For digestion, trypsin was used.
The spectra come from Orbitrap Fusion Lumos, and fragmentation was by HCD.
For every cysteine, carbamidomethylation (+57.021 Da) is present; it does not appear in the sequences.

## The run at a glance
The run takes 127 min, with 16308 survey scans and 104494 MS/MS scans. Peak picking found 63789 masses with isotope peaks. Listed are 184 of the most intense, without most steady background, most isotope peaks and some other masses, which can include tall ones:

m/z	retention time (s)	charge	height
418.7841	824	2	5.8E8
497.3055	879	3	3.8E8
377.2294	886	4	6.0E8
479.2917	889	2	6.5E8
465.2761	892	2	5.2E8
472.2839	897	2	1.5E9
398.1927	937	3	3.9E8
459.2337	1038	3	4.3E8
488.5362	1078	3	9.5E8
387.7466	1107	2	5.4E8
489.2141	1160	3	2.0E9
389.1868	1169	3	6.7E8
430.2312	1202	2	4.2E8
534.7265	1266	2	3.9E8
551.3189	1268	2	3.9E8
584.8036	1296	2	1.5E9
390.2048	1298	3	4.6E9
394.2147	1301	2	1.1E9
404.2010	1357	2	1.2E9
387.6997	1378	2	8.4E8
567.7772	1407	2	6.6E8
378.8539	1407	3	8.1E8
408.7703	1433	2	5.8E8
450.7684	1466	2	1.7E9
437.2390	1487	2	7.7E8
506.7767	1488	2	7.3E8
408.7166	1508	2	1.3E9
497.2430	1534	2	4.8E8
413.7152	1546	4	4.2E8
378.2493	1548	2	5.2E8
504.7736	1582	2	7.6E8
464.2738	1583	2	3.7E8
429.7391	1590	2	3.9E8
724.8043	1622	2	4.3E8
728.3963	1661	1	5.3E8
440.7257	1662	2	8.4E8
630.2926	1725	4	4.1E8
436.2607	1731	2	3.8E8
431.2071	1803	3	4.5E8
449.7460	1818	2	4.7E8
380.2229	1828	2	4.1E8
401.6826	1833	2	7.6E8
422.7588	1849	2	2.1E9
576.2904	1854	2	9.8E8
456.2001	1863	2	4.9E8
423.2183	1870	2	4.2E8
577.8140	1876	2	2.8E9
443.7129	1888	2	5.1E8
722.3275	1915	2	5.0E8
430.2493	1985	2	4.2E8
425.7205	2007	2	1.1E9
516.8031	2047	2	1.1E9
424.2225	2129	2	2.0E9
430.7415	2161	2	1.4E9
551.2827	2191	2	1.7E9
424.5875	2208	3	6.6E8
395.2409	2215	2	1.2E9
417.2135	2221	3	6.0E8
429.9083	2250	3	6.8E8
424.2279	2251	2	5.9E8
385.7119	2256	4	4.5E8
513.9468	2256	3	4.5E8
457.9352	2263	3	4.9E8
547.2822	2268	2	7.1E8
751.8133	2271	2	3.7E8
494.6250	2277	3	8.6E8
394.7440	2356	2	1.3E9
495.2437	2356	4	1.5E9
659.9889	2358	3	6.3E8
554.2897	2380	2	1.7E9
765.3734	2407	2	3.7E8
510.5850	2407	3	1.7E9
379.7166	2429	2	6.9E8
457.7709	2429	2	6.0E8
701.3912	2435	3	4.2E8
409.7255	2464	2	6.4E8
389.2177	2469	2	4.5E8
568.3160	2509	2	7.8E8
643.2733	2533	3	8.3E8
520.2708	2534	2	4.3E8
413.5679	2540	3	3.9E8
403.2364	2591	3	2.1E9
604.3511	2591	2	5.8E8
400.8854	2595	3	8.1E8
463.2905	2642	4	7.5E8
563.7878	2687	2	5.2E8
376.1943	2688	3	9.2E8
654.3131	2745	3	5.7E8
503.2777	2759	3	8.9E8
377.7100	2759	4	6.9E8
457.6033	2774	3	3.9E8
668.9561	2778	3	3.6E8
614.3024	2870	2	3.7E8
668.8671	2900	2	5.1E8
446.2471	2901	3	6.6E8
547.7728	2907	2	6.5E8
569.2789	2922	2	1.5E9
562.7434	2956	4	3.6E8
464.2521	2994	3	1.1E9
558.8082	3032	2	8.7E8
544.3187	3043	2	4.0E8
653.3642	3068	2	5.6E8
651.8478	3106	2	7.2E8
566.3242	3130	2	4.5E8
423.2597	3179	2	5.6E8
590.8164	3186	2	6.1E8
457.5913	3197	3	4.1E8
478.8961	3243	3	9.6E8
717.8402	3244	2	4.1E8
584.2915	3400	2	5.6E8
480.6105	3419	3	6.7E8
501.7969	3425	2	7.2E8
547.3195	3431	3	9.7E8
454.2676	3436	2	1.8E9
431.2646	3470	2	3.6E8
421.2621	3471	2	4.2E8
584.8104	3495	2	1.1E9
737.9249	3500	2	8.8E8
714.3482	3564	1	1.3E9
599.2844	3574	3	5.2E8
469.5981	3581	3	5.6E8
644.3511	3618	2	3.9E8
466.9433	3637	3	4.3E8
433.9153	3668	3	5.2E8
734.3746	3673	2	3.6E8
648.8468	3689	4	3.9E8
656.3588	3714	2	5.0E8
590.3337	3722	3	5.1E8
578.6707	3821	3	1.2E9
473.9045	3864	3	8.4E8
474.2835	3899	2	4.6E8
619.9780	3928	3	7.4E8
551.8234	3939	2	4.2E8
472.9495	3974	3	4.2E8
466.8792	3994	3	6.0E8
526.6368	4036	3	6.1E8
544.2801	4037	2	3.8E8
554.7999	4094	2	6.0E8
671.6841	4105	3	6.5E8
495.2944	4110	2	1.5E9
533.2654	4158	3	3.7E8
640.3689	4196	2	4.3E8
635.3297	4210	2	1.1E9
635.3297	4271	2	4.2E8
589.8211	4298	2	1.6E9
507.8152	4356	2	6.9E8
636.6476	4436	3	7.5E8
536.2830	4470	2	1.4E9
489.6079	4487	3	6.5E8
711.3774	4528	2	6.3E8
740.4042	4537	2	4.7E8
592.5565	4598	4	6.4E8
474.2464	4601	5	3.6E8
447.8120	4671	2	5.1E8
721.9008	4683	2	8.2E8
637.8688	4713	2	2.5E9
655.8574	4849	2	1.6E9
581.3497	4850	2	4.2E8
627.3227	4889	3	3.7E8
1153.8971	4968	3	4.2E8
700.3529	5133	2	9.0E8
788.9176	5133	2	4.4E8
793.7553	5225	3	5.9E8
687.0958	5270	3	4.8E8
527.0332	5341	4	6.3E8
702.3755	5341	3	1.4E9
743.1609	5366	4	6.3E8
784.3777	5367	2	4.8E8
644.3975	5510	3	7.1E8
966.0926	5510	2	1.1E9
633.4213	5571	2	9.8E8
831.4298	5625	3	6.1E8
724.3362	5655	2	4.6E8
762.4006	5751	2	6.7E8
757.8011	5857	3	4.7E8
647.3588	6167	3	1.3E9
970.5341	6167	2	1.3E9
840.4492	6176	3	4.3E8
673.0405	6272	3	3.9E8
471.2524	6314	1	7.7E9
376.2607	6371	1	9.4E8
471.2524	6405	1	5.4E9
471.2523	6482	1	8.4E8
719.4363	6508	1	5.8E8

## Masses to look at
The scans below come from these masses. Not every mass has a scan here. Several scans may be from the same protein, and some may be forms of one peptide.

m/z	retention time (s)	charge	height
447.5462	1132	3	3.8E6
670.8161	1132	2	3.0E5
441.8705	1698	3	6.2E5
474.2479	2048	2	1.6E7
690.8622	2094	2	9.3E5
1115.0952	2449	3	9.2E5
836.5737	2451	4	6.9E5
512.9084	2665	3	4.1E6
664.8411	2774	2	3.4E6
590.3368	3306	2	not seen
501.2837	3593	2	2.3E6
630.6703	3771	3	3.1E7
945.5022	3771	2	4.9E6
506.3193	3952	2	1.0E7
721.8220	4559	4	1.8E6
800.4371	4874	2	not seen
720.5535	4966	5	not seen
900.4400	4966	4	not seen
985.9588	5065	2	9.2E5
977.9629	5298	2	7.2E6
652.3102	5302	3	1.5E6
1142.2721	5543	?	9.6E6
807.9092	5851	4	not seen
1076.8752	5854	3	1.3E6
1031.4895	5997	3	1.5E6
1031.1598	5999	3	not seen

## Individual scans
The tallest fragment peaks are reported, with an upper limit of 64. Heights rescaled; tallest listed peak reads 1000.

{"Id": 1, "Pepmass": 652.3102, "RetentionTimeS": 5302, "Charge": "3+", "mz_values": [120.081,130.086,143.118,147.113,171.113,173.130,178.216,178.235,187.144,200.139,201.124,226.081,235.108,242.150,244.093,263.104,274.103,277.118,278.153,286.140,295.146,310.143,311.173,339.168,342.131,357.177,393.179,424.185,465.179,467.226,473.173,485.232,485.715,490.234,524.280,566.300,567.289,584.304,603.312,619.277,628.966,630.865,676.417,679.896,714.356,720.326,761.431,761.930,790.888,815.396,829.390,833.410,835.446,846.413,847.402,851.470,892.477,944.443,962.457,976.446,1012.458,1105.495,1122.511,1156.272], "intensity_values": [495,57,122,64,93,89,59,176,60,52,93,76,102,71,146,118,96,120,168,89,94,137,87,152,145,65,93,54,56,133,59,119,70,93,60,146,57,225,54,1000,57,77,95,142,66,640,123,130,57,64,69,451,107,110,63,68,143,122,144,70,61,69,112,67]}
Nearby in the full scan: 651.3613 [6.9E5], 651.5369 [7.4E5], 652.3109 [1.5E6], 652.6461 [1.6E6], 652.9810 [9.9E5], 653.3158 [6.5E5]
Assigned peaks: 147.113 is y1 +K; 278.153 is y2 +M; 393.179 is y3 +D; 619.277 is y5 +PE; 310.143 is y5^2; 720.326 is y6 +T; 833.410 is y7 +L; 962.457 is y8 +E; 244.093 is b2 +EN; 357.177 is b3 +I; 485.232 is b4 +Q; 584.304 is b5 +V; 1122.511 is b9; 130.086 is y1-17; 815.396 is y7-18; 944.443 is y8-18; 847.402 is y14-18^2; 226.081 is b2-18; 339.168 is b3-18; 467.226 is b4-18; 566.300 is b5-18; 714.356 is b6-17; 976.446 is b8-17; 1105.495 is b9-17; 235.108 is FD-28 internal; 242.150 is IQ internal; 263.104 is FD internal; 277.118 is FE internal; 342.131 is PED internal; 473.173 is PEDM internal; 490.234 is QVFD internal; 120.081 is immonium F
Candidate sequences:
1. ENIQVFDFELTPEDMK, probability 99%

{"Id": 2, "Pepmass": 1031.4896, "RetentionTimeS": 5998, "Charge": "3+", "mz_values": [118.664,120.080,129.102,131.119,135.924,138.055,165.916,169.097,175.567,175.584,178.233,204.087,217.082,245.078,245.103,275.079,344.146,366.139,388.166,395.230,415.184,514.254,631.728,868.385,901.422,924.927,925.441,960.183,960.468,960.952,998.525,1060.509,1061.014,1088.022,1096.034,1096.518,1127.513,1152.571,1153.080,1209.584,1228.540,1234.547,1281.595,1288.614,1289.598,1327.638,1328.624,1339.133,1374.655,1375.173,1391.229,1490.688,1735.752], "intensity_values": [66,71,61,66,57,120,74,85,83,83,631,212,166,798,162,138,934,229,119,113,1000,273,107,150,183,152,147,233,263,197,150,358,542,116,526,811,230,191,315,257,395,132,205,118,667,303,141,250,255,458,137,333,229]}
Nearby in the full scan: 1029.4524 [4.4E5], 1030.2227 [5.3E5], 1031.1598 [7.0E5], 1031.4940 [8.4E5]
Assigned peaks: 395.230 is y3 +FTK; 1127.513 is y9; 1228.540 is y10 +T; 1327.638 is y11 +V; 1490.688 is y12 +Y; 1735.752 is y14 +NM; 868.385 is y14^2; 924.927 is y15^2 +L; 1060.509 is y18^2 +SLA; 1096.034 is y19^2 +A; 1152.571 is y20^2 +L; 1209.584 is y21^2 +N; 1289.598 is y22^2 +C; 1339.133 is y23^2 +V; 1374.655 is y24^2 +A; 245.078 is b2 +DE; 344.146 is b3 +V; 415.184 is b4 +A; 514.254 is b5 +V; 901.422 is b8 +CNL; 129.102 is y1-18; 217.082 is a2; 388.166 is CNL internal; 120.080 is immonium F; 1061.014 is y18^2 13C; 1153.080 is y20^2 13C
Candidate sequences:
1. DEVAVCNLASLALNMYVTSEHTYDFTK picked at isotope +1, probability 99%

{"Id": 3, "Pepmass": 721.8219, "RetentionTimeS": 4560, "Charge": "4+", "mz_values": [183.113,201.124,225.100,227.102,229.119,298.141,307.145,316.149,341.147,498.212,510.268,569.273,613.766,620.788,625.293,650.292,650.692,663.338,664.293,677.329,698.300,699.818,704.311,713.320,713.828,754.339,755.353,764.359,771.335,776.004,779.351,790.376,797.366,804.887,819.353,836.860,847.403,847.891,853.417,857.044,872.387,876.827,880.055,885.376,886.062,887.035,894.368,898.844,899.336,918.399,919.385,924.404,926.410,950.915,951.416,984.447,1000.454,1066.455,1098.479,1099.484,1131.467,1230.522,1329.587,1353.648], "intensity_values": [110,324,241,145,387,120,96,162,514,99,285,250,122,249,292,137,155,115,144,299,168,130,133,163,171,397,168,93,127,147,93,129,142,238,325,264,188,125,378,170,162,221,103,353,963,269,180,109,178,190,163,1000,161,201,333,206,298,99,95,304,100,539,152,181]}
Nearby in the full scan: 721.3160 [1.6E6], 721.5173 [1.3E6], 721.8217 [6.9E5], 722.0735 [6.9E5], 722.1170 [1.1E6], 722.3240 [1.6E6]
Assigned peaks: 510.268 is y4; 625.293 is y5 +D; 754.339 is y6 +E; 885.376 is y7 +M; 984.447 is y8 +V; 1099.484 is y9 +D; 1230.522 is y10 +M; 1329.587 is y11 +V; 1098.479 is y18^2; 819.353 is y20^3 +ME; 857.044 is y21^3 +L; 886.062 is y22^3 +S; 924.404 is y23^3 +D; 229.119 is b2 +ID; 316.149 is b3 +S; 918.399 is b8; 950.915 is b16^2; 1000.454 is b17^2 +V; 298.141 is b3-18; 201.124 is a2; 225.100 is SH internal; 951.416 is b16^2 13C
Candidate sequences:
1. IDSLMENDREQSHVMDVMEDSFTR, probability 99%

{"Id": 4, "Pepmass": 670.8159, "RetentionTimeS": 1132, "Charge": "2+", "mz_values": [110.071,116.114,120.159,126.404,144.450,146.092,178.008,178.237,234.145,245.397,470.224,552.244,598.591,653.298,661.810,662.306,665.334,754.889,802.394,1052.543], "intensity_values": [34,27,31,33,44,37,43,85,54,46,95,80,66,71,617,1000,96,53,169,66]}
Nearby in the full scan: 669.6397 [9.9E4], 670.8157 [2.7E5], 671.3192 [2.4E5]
Assigned peaks: 234.145 is y2 +SK; 552.244 is y5 +SAC; 665.334 is y6 +I; 802.394 is y7 +H; 470.224 is y8^2 +H; 1052.543 is y9 +L; 661.810 is parent-18^2; 662.306 is parent-17^2; 110.071 is immonium H
Candidate sequences:
1. QCLHHISACSK, probability 99%

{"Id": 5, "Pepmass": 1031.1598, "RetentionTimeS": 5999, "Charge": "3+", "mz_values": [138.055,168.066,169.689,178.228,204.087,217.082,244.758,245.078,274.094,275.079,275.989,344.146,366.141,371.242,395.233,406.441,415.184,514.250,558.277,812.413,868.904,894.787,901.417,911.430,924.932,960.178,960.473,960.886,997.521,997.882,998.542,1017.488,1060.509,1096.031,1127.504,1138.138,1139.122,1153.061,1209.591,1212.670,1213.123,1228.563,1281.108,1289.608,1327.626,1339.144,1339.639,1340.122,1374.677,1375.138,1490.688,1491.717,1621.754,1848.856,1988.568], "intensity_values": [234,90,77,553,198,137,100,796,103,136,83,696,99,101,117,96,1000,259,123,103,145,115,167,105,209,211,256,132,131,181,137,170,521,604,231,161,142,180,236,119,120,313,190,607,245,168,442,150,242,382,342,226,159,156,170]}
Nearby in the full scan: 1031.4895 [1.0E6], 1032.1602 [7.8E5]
Assigned peaks: 395.233 is y3 +FTK; 911.430 is y7; 1127.504 is y9 +SE; 1228.563 is y10 +T; 1327.626 is y11 +V; 1490.688 is y12 +Y; 1848.856 is y15 +LNM; 924.932 is y15^2; 1060.509 is y18^2 +SLA; 1096.031 is y19^2 +A; 1209.591 is y21^2 +NL; 1289.608 is y22^2 +C; 1339.144 is y23^2 +V; 245.078 is b2 +DE; 344.146 is b3 +V; 415.184 is b4 +A; 514.250 is b5 +V; 901.417 is b8 +CNL; 1340.122 is b24-18^2; 217.082 is a2; 1339.639 is y23^2 13C
Candidate sequences:
1. DEVAVCNLASLALNMYVTSEHTYDFTK, probability 99%

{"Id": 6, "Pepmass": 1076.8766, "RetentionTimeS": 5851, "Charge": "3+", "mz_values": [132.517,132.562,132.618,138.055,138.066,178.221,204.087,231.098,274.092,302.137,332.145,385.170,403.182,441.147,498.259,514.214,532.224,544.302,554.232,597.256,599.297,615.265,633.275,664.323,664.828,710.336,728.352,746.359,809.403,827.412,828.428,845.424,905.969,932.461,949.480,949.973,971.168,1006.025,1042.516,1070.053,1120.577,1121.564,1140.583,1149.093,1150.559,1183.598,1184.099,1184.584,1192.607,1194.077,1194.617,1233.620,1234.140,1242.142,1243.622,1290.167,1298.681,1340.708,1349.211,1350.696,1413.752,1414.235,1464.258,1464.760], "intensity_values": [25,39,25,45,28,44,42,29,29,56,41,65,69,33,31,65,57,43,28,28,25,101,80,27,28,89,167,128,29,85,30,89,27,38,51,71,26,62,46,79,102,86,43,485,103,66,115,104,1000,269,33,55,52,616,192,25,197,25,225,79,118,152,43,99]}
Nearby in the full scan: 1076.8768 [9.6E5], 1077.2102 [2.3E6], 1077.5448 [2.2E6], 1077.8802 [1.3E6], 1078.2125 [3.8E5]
Assigned peaks: 599.297 is y4; 1042.516 is y8; 664.323 is y11^2 +GLD; 905.969 is y15^2; 949.480 is y16^2 +S; 1006.025 is y17^2 +L; 1070.053 is y18^2 +Q; 1120.577 is y19^2 +T; 1149.093 is y20^2 +G; 1192.607 is y21^2 +S; 1242.142 is y22^2 +V; 1298.681 is y23^2 +L; 1349.211 is y24^2 +T; 1413.752 is y25^2 +E; 1464.258 is y26^2 +T; 302.137 is b3 +SDV; 403.182 is b4 +T; 532.224 is b5 +E; 633.275 is b6 +T; 746.359 is b7 +L; 845.424 is b8 +V; 932.461 is b9 +S; 710.336 is y5-18; 1140.583 is y20-17^2; 1183.598 is y21-18^2; 1184.099 is y21-17^2; 1233.620 is y22-17^2; 1290.167 is y23-17^2; 1340.708 is y24-17^2; 385.170 is b4-18; 514.214 is b5-18; 615.265 is b6-18; 728.352 is b7-18; 827.412 is b8-18; 231.098 is TE internal; 332.145 is TET internal; 554.232 is EYNF internal; 664.828 is y11^2 13C; 1464.760 is y26^2 13C
Candidate sequences:
1. SDVTETLVSGTQLSQLIEGLDRGTEYNFR, probability 99%

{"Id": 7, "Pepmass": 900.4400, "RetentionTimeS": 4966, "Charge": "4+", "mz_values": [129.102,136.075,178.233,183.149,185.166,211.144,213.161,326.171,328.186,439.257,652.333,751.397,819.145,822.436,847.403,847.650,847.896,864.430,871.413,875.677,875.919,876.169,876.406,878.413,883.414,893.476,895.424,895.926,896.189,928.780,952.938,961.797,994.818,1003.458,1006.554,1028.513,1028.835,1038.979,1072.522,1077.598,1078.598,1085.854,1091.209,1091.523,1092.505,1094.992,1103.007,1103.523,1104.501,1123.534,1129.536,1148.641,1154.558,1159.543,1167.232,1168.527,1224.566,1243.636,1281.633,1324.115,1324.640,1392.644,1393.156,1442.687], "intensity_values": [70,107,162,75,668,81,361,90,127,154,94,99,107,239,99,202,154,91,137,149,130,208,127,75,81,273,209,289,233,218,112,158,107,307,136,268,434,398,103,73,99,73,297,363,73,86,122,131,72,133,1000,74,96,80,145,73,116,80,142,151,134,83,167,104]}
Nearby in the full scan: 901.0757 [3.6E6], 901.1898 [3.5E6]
Assigned peaks: 864.430 is y8; 1324.640 is y12; 895.424 is y16^2; 952.938 is y17^2 +D; 1003.458 is y18^2 +T; 1038.979 is y19^2 +A; 1103.007 is y20^2 +Q; 1159.543 is y21^2 +L; 1324.115 is y24^2 +SIE; 1392.644 is y25^2 +H; 928.780 is y25^3; 961.797 is y26^3 +V; 994.818 is y27^3 +V; 1028.513 is y28^3 +T; 1091.209 is y30^3 +GM; 1129.536 is y31^3 +D; 1167.232 is y32^3 +L; 875.677 is y32^4; 213.161 is b2 +VL; 328.186 is b3 +D; 1281.633 is b12; 1103.523 is b30^3; 129.102 is y1-18; 847.403 is y8-17; 185.166 is a2; 895.926 is parent-18^4; 896.189 is parent-17^4; 1393.156 is y25^2 13C
Candidate sequences:
1. VLDGMTVVHSIELQATDGHDRPFTDCSIVNSGK, probability 99%

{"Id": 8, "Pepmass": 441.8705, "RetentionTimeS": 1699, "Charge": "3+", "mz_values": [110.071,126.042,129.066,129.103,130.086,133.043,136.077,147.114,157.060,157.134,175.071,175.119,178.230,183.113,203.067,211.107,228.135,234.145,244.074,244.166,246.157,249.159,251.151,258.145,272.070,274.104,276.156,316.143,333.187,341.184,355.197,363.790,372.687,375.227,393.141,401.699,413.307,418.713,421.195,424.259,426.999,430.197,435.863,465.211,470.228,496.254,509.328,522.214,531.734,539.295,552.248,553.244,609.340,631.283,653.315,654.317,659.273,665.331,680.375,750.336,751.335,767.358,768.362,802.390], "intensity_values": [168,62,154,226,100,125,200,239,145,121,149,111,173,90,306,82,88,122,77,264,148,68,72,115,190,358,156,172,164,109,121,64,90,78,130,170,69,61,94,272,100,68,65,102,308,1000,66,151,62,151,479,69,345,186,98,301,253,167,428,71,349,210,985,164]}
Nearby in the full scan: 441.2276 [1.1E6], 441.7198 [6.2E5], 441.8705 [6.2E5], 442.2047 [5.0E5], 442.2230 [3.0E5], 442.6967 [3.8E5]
Against scan 4, this peptide measures about 17.03 Da lighter. Recurring here: that scan's y2, y5, y6, y7 and y8^2.
Assigned peaks: 147.114 is y1 +K; 234.145 is y2 +S; 465.211 is y4 +AC; 552.248 is y5 +S; 665.331 is y6 +I; 802.390 is y7 +H; 401.699 is y7^2; 470.228 is y8^2 +H; 272.070 is b2 +(pyro)-QC; 522.214 is b4 +LH; 659.273 is b5 +H; 430.197 is b7^2 +IS; 129.103 is y1-18; 130.086 is y1-17; 421.195 is b7-18^2; 244.074 is a2; 435.863 is parent-18^3; 110.071 is immonium H; 133.043 is immonium C(cam)
Candidate sequences:
1. (pyro)-QCLHHISACSK, probability 99%

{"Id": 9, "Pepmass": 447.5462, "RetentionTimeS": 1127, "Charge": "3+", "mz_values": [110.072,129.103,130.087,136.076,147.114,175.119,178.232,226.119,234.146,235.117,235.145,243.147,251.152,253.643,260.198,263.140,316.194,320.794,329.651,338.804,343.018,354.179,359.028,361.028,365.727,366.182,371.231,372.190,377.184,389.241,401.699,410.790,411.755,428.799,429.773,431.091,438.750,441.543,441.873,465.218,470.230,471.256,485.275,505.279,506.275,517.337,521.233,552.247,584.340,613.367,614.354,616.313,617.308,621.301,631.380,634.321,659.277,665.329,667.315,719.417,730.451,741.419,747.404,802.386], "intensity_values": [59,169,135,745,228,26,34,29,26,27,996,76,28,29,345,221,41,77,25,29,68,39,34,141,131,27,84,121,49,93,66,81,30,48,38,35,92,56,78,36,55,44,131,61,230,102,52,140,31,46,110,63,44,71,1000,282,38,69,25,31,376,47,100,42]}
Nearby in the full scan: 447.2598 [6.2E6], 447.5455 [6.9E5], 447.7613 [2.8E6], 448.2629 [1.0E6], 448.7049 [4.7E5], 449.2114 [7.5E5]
The same neutral mass as scan 4, at another charge and at about the same time. The peaks in common include that scan's y2, y5, y6, y7 and y8^2.
Assigned peaks: 147.114 is y1 +K; 234.146 is y2 +S; 465.218 is y4 +AC; 552.247 is y5 +S; 665.329 is y6 +I; 802.386 is y7 +H; 401.699 is y7^2; 470.230 is y8^2 +H; 129.103 is y1-18; 130.087 is y1-17; 521.233 is b4-18; 659.277 is b5-17; 329.651 is b5-18^2; 441.543 is parent-18^3; 441.873 is parent-17^3; 110.072 is immonium H
Candidate sequences:
1. QCLHHISACSK, probability 90%
Apparently also in the isolation window: YVNKEIK, 2+, precursor 447.26. Ions: 260.198 is y2; 263.140 is b2; 377.184 is b3; 389.241 is y3; 505.279 is b4; 517.337 is y4; 631.380 is y5; 634.321 is b5; 730.451 is y6; 747.404 is b6

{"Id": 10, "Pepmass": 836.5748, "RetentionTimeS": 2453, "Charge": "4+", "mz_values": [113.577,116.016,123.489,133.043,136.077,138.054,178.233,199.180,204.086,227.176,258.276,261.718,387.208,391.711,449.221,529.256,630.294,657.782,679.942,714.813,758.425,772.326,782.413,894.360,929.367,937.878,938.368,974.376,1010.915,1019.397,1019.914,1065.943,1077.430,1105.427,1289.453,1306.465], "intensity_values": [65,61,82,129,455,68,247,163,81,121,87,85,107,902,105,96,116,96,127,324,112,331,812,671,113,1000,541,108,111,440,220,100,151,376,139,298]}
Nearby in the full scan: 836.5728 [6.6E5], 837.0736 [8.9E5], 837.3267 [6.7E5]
Assigned peaks: 529.256 is y4; 782.413 is y6 +PR; 391.711 is y6^2; 449.221 is y7^2 +D; 657.782 is y10^2 +CEQ; 714.813 is y11^2 +N; 772.326 is y12^2 +D; 894.360 is y14^2 +DE; 937.878 is y15^2 +S; 1019.397 is y16^2 +Y; 679.942 is y16^3; 1105.427 is y18^2 +GD; 227.176 is b2 +LL; 387.208 is b3 +C; 630.294 is b5 +NE; 974.376 is b8 +DND; 1306.465 is b11 +CGD; 929.367 is y15-17^2; 1289.453 is b11-17; 199.180 is a2; 133.043 is immonium C(cam); 136.077 is immonium Y
Candidate sequences:
1. LLCNEDNDCGDYSDEDNCEQDPRPPCR, probability 99%

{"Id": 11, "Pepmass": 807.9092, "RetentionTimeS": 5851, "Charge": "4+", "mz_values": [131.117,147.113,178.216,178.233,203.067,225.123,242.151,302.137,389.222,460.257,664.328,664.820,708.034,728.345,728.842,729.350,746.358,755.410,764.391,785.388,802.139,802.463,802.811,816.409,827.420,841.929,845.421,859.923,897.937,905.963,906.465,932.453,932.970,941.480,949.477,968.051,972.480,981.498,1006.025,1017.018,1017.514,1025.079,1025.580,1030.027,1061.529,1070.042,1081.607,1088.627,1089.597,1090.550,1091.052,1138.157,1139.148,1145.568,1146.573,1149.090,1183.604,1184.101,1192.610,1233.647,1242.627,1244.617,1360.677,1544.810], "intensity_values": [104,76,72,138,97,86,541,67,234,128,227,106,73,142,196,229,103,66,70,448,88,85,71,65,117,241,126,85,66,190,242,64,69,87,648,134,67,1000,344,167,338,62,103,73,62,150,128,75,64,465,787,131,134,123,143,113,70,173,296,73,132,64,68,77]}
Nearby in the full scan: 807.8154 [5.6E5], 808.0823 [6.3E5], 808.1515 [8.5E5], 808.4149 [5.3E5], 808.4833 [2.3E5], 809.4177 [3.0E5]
The same neutral mass as scan 6, at another charge and at about the same time. Shared peaks include scan 6's b9, y11^2, y15^2, y16^2, y17^2, y18^2, y20^2 and y21^2.
Assigned peaks: 728.345 is y5; 664.328 is y11^2; 728.842 is y12^2 +E; 785.388 is y13^2 +I; 841.929 is y14^2 +L; 905.963 is y15^2 +Q; 949.477 is y16^2 +S; 1006.025 is y17^2 +L; 1070.042 is y18^2 +Q; 1149.090 is y20^2 +GT; 1192.610 is y21^2 +S; 203.067 is b2 +SD; 302.137 is b3 +V; 746.358 is b7; 845.421 is b8 +V; 932.453 is b9 +S; 1061.529 is y18-17^2; 1183.604 is y21-18^2; 1184.101 is y21-17^2; 827.420 is b8-18; 1242.627 is b24-17^2; 729.350 is y12^2 13C; 906.465 is y15^2 13C
Candidate sequences:
1. SDVTETLVSGTQLSQLIEGLDRGTEYNFR, probability 99%

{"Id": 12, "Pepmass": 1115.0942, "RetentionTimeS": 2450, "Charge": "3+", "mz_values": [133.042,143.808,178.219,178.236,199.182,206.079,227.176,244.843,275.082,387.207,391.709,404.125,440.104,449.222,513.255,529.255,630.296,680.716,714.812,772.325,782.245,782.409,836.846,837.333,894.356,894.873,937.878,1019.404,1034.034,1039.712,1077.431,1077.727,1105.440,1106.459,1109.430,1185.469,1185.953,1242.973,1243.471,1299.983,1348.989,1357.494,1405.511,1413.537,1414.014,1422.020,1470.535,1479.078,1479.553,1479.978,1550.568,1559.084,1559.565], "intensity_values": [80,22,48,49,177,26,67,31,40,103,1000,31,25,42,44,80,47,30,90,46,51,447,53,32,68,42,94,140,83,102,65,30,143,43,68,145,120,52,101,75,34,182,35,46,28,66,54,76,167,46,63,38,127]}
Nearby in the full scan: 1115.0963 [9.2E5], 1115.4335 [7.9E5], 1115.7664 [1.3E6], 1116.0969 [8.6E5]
Same neutral mass as scan 10, at another charge and at about the same time. The peaks in common include scan 10's y6^2, y7^2, y11^2, y12^2, y14^2, y15^2, y16^2 and y18^2.
Assigned peaks: 529.255 is y4; 782.409 is y6 +PR; 391.709 is y6^2; 449.222 is y7^2 +D; 513.255 is y8^2 +Q; 714.812 is y11^2 +NCE; 772.325 is y12^2 +D; 836.846 is y13^2 +E; 894.356 is y14^2 +D; 937.878 is y15^2 +S; 1019.404 is y16^2 +Y; 1105.440 is y18^2 +GD; 1242.973 is y20^2 +DC; 1299.983 is y21^2 +N; 1357.494 is y22^2 +D; 1422.020 is y23^2 +E; 1039.712 is y25^3 +CN; 227.176 is b2 +LL; 387.207 is b3 +C; 630.296 is b5 +NE; 1348.989 is y22-17^2; 1470.535 is y24-17^2; 199.182 is a2; 1109.430 is parent-17^3; 275.082 is CN internal; 404.125 is CNE internal; 133.042 is immonium C(cam); 1243.471 is y20^2 13C
Candidate sequences:
1. LLCNEDNDCGDYSDEDNCEQDPRPPCR, probability 99%

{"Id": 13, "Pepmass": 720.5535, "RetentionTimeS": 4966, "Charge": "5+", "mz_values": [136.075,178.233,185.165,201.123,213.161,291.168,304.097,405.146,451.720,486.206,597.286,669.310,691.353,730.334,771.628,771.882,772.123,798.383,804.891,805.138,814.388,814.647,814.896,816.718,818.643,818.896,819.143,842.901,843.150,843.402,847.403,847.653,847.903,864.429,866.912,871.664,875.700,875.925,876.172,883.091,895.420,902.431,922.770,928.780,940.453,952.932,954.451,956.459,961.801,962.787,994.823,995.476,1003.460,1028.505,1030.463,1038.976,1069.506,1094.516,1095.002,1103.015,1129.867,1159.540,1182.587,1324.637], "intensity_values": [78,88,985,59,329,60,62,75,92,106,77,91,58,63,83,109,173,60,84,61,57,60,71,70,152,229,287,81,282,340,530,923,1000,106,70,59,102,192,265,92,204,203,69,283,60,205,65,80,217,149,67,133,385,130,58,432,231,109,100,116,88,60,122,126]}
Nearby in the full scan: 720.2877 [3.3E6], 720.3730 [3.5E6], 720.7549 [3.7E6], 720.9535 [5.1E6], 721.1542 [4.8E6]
Same neutral mass as scan 7, at another charge and at about the same time. Shared peaks include that scan's y17^2, y18^2, y19^2, y20^2, y25^3, y26^3, y27^3 and y28^3.
Assigned peaks: 291.168 is y3 +SGK; 864.429 is y8; 1324.637 is y12; 798.383 is y14^2 +DR; 866.912 is y15^2 +H; 895.420 is y16^2 +G; 597.286 is y16^3; 952.932 is y17^2 +D; 1003.460 is y18^2 +T; 669.310 is y18^3; 1038.976 is y19^2 +A; 1103.015 is y20^2 +Q; 883.091 is y24^3; 928.780 is y25^3 +H; 961.801 is y26^3 +V; 994.823 is y27^3 +V; 1028.505 is y28^3 +T; 213.161 is b2 +VL; 847.403 is y8-17; 1030.463 is y19-17^2; 185.165 is a2; 201.123 is TV internal; 304.097 is DGM internal; 405.146 is DGMT internal
Candidate sequences:
1. VLDGMTVVHSIELQATDGHDRPFTDCSIVNSGK, probability 99%

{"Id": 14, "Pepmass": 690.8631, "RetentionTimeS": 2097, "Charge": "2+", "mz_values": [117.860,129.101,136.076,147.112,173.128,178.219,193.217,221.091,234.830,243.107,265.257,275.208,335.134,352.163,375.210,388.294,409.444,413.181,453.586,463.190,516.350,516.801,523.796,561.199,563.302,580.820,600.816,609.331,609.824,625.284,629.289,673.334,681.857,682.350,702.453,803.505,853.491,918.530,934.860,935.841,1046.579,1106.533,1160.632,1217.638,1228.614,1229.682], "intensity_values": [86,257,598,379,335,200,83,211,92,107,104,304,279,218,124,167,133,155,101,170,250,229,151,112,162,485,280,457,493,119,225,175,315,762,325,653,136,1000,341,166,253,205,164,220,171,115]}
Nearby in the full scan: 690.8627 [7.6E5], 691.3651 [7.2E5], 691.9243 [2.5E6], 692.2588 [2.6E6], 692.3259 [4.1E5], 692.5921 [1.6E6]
Assigned peaks: 147.112 is y1 +K; 275.208 is y2 +K; 388.294 is y3 +L; 516.350 is y4 +Q; 702.453 is y6 +SV; 803.505 is y7 +T; 918.530 is y8 +D; 1046.579 is y9 +Q; 523.796 is y9^2; 1160.632 is y10 +N; 580.820 is y10^2; 1217.638 is y11 +G; 609.331 is y11^2; 221.091 is b2 +YG; 335.134 is b3 +N; 463.190 is b4 +Q; 1106.533 is b10; 129.101 is y1-18; 600.816 is y11-17^2; 561.199 is b5-17; 681.857 is parent-18^2; 682.350 is parent-17^2; 243.107 is NQ internal; 136.076 is immonium Y
Candidate sequences:
1. YGNQDTSVQLKK, probability 99%

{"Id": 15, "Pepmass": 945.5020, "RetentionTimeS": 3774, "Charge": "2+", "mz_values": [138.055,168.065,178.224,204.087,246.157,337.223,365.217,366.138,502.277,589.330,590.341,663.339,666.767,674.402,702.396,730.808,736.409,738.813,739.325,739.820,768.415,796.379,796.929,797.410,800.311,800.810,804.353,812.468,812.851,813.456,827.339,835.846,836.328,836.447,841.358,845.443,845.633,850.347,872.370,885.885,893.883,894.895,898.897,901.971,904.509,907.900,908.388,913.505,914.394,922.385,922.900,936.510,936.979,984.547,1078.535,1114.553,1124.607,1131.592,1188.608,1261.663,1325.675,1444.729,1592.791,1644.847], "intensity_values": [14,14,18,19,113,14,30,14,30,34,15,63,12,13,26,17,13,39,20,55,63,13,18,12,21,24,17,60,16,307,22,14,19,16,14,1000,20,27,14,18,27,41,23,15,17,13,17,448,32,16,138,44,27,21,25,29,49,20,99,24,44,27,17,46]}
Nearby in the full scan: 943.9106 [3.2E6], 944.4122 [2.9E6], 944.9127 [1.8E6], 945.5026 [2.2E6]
Assigned peaks: 246.157 is y2 +AR; 812.468 is y8; 913.505 is y9 +T; 984.547 is y10 +A; 1131.592 is y11 +M(ox); 1188.608 is y12 +G; 1325.675 is y13 +H; 663.339 is y13^2; 768.415 is y15^2 +PI; 1592.791 is y16 +G; 796.929 is y16^2; 845.443 is y17^2 +P; 901.971 is y18^2 +L; 702.396 is b7; 1078.535 is b11; 1644.847 is b17; 1114.553 is y11-17; 1124.607 is y12-64; 1261.663 is y13-64; 736.409 is y15-64^2; 836.447 is y17-18^2; 674.402 is a7; 936.510 is parent-18^2; 936.979 is parent-17^2; 365.217 is LPGP internal; 502.277 is PGPIH internal
Candidate sequences:
1. SLPGPIHGM(ox)ATPLAGIDAR, probability 99%

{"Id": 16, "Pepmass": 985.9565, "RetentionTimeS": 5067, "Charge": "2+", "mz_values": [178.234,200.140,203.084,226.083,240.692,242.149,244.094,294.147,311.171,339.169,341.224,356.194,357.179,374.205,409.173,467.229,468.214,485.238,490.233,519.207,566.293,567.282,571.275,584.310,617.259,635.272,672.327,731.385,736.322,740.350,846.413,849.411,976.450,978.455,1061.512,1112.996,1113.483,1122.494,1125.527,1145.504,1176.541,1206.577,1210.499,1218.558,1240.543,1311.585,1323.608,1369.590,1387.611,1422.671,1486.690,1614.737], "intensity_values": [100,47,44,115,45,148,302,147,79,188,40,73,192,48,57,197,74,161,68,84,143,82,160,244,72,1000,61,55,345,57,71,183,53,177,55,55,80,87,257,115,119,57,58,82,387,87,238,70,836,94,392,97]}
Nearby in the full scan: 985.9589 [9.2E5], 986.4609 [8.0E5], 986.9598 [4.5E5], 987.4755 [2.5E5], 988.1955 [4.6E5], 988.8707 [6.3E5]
Relative to scan 1, the neutral mass is about 15.99 Da heavier. The peaks in common include scan 1's b2, b3, b4, b5 and b9. Moved by the same mass: scan 1's y2 to 294.147, y3 to 409.173, y5 to 635.272, y6 to 736.322, y7 to 849.411.
Assigned peaks: 294.147 is y2 +M(ox)K; 409.173 is y3 +D; 635.272 is y5 +PE; 736.322 is y6 +T; 849.411 is y7 +L; 978.455 is y8 +E; 1125.527 is y9 +F; 1240.543 is y10 +D; 1387.611 is y11 +F; 1486.690 is y12 +V; 1614.737 is y13 +Q; 244.094 is b2 +EN; 357.179 is b3 +I; 485.238 is b4 +Q; 584.310 is b5 +V; 731.385 is b6 +F; 846.413 is b7 +D; 1122.494 is b9 +FE; 571.275 is y5-64; 617.259 is y5-18; 672.327 is y6-64; 1176.541 is y10-64; 1369.590 is y11-18; 226.083 is b2-18; 339.169 is b3-18; 467.229 is b4-18; 468.214 is b4-17; 566.293 is b5-18; 567.282 is b5-17; 976.450 is b8-17; 1218.558 is b10-17; 242.149 is IQ internal; 356.194 is NIQ internal; 490.233 is QVFD internal
Candidate sequences:
1. ENIQVFDFELTPEDM(ox)K, probability 99%

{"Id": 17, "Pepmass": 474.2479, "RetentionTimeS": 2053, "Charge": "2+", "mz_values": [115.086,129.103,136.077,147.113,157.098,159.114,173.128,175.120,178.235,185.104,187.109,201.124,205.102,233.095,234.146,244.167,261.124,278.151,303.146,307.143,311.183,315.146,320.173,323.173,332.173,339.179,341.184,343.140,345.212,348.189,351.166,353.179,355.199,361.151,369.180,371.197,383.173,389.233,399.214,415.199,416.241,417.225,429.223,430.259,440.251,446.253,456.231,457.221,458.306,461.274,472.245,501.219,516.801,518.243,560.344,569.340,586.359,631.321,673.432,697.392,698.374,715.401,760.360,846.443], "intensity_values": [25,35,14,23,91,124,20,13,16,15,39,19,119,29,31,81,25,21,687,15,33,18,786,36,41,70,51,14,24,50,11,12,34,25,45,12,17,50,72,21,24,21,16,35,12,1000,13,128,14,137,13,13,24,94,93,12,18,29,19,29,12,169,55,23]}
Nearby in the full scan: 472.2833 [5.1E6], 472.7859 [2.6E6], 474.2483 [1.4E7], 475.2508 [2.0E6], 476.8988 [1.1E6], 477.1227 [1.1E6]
Assigned peaks: 147.113 is y1 +K; 244.167 is y2 +P; 345.212 is y3 +T; 458.306 is y4 +L; 586.359 is y5 +Q; 715.401 is y6 +E; 846.443 is y7 +M; 233.095 is b2 +TM; 129.103 is y1-18; 569.340 is y5-17; 697.392 is y6-18; 698.374 is y6-17; 205.102 is a2
Candidate sequences:
1. TMEQLTPK, probability 90%

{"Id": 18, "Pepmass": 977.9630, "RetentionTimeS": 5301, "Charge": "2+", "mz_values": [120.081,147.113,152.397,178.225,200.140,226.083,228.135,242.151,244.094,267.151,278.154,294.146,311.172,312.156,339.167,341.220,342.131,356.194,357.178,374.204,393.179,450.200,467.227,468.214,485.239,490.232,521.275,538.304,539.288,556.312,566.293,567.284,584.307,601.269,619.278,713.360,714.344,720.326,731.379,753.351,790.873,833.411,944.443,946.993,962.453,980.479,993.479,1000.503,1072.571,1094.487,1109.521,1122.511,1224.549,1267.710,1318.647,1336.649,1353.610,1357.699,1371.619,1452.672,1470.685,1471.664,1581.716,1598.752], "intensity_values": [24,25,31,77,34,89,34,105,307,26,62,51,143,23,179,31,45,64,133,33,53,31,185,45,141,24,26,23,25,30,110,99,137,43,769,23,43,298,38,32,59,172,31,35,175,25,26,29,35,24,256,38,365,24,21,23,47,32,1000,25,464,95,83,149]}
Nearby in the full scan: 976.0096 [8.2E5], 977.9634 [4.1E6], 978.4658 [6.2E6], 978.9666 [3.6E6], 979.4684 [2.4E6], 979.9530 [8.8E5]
Same neutral mass as scan 1, at another charge and at about the same time. The peaks in common include scan 1's b9, y1, y2, y3, y5, y6, y7 and y8.
Assigned peaks: 147.113 is y1 +K; 278.154 is y2 +M; 393.179 is y3 +D; 619.278 is y5 +PE; 720.326 is y6 +T; 833.411 is y7 +L; 962.453 is y8 +E; 1109.521 is y9 +F; 1224.549 is y10 +D; 1371.619 is y11 +F; 1470.685 is y12 +V; 1598.752 is y13 +Q; 244.094 is b2 +EN; 357.178 is b3 +I; 485.239 is b4 +Q; 584.307 is b5 +V; 731.379 is b6 +F; 993.479 is b8 +DF; 1122.511 is b9 +E; 1336.649 is b11 +LT; 601.269 is y5-18; 944.443 is y8-18; 1353.610 is y11-18; 1452.672 is y12-18; 1581.716 is y13-17; 790.873 is y13-18^2; 226.083 is b2-18; 339.167 is b3-18; 467.227 is b4-18; 468.214 is b4-17; 566.293 is b5-18; 567.284 is b5-17; 713.360 is b6-18; 714.344 is b6-17; 1318.647 is b11-18; 556.312 is a5; 200.140 is NI-28 internal; 228.135 is NI internal; 242.151 is IQ internal; 341.220 is IQV internal; 342.131 is PED internal; 356.194 is NIQ internal; 490.232 is QVFD internal; 120.081 is immonium F
Candidate sequences:
1. ENIQVFDFELTPEDMK, probability 99%

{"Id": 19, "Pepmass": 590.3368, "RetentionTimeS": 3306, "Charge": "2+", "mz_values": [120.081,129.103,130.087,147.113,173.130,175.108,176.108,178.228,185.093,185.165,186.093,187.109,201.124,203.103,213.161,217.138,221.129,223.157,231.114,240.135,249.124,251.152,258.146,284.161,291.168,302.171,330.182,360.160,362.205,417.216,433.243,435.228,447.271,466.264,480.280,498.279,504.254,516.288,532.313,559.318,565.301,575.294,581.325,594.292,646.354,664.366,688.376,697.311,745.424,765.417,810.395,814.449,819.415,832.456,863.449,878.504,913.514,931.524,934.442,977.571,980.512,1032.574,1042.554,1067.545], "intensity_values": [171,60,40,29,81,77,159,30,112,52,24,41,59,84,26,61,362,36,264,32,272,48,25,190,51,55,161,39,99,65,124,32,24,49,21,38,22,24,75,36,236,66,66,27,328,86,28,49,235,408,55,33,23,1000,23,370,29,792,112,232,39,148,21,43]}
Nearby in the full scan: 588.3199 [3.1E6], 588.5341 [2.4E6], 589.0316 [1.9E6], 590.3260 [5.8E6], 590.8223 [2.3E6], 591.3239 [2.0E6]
Assigned peaks: 147.113 is y1 +K; 565.301 is y5; 664.366 is y6 +V; 765.417 is y7 +T; 878.504 is y8 +I; 977.571 is y9 +V; 203.103 is b2 +TT; 302.171 is b3 +V; 129.103 is y1-18; 130.087 is y1-17; 646.354 is y6-18; 480.280 is y9-18^2; 185.093 is b2-18; 284.161 is b3-18; 175.108 is a2; 581.325 is parent-18^2
Candidate sequences:
1. TTVITVPTGYK, probability 99%
Apparently also in the isolation window: FTVSVNVAAGSK, 2+, precursor 590.32. Ions: 249.124 is b2; 291.168 is y3; 362.205 is y4; 433.243 is y5; 435.228 is b4; 532.313 is y6; 745.424 is y8; 832.456 is y9; 931.524 is y10; 1032.574 is y11

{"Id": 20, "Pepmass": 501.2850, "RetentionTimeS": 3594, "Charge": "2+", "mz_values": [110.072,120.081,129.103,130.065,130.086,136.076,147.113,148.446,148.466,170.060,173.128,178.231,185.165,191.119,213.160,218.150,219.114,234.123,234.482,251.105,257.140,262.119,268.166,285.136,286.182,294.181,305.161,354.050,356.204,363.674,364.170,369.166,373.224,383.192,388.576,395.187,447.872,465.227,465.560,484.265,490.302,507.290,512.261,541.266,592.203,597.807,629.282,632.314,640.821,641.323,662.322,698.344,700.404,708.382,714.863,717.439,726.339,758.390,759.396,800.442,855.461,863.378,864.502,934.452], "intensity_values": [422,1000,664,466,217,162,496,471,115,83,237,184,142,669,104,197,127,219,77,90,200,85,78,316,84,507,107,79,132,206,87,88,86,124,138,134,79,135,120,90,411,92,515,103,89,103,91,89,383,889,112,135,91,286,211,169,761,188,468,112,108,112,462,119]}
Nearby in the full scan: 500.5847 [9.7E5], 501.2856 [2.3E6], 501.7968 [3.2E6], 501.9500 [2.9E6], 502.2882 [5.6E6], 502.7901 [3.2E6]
Assigned peaks: 147.113 is y1 +K; 294.181 is y2 +F; 490.302 is y4 +PV; 717.439 is y6 +QV; 864.502 is y7 +F; 285.136 is b2 +HF; 512.261 is b4 +QV; 305.161 is b5^2 +P; 708.382 is b6 +V; 855.461 is b7 +F; 129.103 is y1-18; 130.086 is y1-17; 700.404 is y6-17; 395.187 is b3-18; 257.140 is a2; 484.265 is a4; 110.072 is immonium H; 120.081 is immonium F
Candidate sequences:
1. HFQVPVFK, probability 99%

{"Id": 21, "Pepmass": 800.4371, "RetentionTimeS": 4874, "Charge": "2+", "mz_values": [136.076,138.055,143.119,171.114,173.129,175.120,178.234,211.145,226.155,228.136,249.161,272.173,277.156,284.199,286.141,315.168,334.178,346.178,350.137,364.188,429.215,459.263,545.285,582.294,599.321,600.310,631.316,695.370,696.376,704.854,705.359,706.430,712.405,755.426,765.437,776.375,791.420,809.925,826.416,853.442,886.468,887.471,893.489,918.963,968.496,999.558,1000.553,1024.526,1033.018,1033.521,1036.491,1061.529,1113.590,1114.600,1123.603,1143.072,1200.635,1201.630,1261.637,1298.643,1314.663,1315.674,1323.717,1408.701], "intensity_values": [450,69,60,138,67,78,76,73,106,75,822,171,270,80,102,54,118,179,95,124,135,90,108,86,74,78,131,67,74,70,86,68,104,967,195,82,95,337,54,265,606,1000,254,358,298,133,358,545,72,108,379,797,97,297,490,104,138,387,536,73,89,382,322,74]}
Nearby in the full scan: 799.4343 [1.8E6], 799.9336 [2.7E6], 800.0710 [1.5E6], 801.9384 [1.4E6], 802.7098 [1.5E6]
Assigned peaks: 175.120 is y1 +R; 765.437 is y6; 893.489 is y7 +Q; 1024.526 is y8 +M; 1123.603 is y9 +V; 1323.717 is y11 +SI; 277.156 is b2 +IY; 364.188 is b3 +S; 346.178 is b3-18; 459.263 is b4-18; 249.161 is a2; 791.420 is parent-18^2; 136.076 is immonium Y
Candidate sequences:
1. IYSIVMQSNYILR, probability 99%
Apparently also in the isolation window: VAINSNIMPICLPR, 2+, precursor 799.44. Ions: 171.114 is b2; 272.173 is y2; 284.199 is b3; 599.321 is b6; 712.405 is b7; 755.426 is y6; 886.468 is y7; 999.558 is y8; 1113.590 is y9; 1200.635 is y10

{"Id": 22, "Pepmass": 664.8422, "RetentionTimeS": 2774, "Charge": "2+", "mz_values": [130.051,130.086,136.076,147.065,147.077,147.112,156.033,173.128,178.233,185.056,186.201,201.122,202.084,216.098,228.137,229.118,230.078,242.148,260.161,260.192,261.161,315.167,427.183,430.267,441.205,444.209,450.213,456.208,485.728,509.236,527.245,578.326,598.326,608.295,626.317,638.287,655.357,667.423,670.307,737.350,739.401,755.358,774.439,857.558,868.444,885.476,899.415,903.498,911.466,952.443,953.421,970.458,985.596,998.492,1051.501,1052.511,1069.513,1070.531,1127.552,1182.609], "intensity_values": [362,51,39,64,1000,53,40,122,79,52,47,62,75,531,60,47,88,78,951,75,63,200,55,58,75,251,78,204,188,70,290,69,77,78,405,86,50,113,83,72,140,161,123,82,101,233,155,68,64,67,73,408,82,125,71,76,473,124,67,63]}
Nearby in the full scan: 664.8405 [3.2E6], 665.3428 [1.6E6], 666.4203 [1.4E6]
Assigned peaks: 147.077 is y1 +Q; 260.161 is y2 +I; 430.267 is y4 +AV; 885.476 is y8; 216.098 is b2 +SQ; 315.167 is b3 +V; 444.209 is b4 +E; 670.307 is b6 +PE; 899.415 is b8 +TQ; 970.458 is b9 +A; 1069.513 is b10 +V; 1182.609 is b11 +I; 130.051 is y1-17; 868.444 is y8-17; 427.183 is b4-17; 952.443 is b9-18; 953.421 is b9-17; 1051.501 is b10-18; 201.122 is VE-28 internal; 228.137 is QV internal; 229.118 is VE internal; 456.208 is PETQ internal; 527.245 is PETQA internal; 626.317 is PETQAV internal; 1052.511 is b10-18 13C
Candidate sequences:
1. SQVEPETQAVIQ, probability 99%

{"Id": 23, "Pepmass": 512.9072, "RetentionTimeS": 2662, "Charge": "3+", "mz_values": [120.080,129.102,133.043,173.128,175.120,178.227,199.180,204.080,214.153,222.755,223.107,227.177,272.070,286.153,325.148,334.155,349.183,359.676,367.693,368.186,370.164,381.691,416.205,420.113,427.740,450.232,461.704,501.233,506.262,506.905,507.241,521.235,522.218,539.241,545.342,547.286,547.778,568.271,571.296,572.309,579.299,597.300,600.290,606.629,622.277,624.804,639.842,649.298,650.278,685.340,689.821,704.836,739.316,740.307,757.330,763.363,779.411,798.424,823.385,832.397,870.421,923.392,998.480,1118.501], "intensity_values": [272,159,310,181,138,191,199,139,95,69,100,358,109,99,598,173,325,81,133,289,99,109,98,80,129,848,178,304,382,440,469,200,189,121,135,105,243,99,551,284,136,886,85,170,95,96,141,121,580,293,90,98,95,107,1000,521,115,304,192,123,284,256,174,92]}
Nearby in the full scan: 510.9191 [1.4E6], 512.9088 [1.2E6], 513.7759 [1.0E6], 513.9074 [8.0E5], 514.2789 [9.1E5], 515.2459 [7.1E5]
Assigned peaks: 175.120 is y1 +R; 349.183 is y3 +SS; 450.232 is y4 +T; 597.300 is y5 +F; 757.330 is y6 +C; 870.421 is y7 +I; 998.480 is y8 +Q; 568.271 is y9^2 +H; 624.804 is y10^2 +L; 704.836 is y11^2 +C; 539.241 is b4; 334.155 is b5^2 +Q; 579.299 is y5-18; 739.316 is y6-18; 740.307 is y6-17; 370.164 is y6-18^2; 1118.501 is y9-17; 272.070 is b2-17; 521.235 is b4-18; 522.218 is b4-17; 649.298 is b5-18; 650.278 is b5-17; 325.148 is b5-18^2; 763.363 is b6-17; 381.691 is b6-18^2; 923.392 is b7-17; 461.704 is b7-18^2; 506.905 is parent-18^3; 507.241 is parent-17^3; 120.080 is immonium F; 133.043 is immonium C(cam)
Candidate sequences:
1. QCLHQICFTSSR, probability 99%

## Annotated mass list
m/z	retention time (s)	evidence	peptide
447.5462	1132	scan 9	QCLHHISACSK
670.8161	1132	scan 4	QCLHHISACSK
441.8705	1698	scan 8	(pyro)-QCLHHISACSK
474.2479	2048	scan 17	TMEQLTPK
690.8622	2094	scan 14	YGNQDTSVQLKK
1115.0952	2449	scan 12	LLCNEDNDCGDYSDEDNCEQDPRPPCR
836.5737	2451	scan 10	LLCNEDNDCGDYSDEDNCEQDPRPPCR
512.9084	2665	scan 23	QCLHQICFTSSR
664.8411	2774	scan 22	SQVEPETQAVIQ
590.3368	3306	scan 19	TTVITVPTGYK
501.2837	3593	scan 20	HFQVPVFK
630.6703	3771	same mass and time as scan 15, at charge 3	SLPGPIHGM(ox)ATPLAGIDAR
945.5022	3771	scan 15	SLPGPIHGM(ox)ATPLAGIDAR
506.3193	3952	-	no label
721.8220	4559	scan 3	IDSLMENDREQSHVMDVMEDSFTR
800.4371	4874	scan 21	IYSIVMQSNYILR
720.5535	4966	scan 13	VLDGMTVVHSIELQATDGHDRPFTDCSIVNSGK
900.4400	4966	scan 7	VLDGMTVVHSIELQATDGHDRPFTDCSIVNSGK
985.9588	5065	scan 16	ENIQVFDFELTPEDM(ox)K
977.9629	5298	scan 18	ENIQVFDFELTPEDMK
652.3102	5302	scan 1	ENIQVFDFELTPEDMK
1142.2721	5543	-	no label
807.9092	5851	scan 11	SDVTETLVSGTQLSQLIEGLDRGTEYNFR
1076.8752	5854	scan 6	SDVTETLVSGTQLSQLIEGLDRGTEYNFR
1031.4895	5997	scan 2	DEVAVCNLASLALNMYVTSEHTYDFTK picked at isotope +1
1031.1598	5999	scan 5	DEVAVCNLASLALNMYVTSEHTYDFTK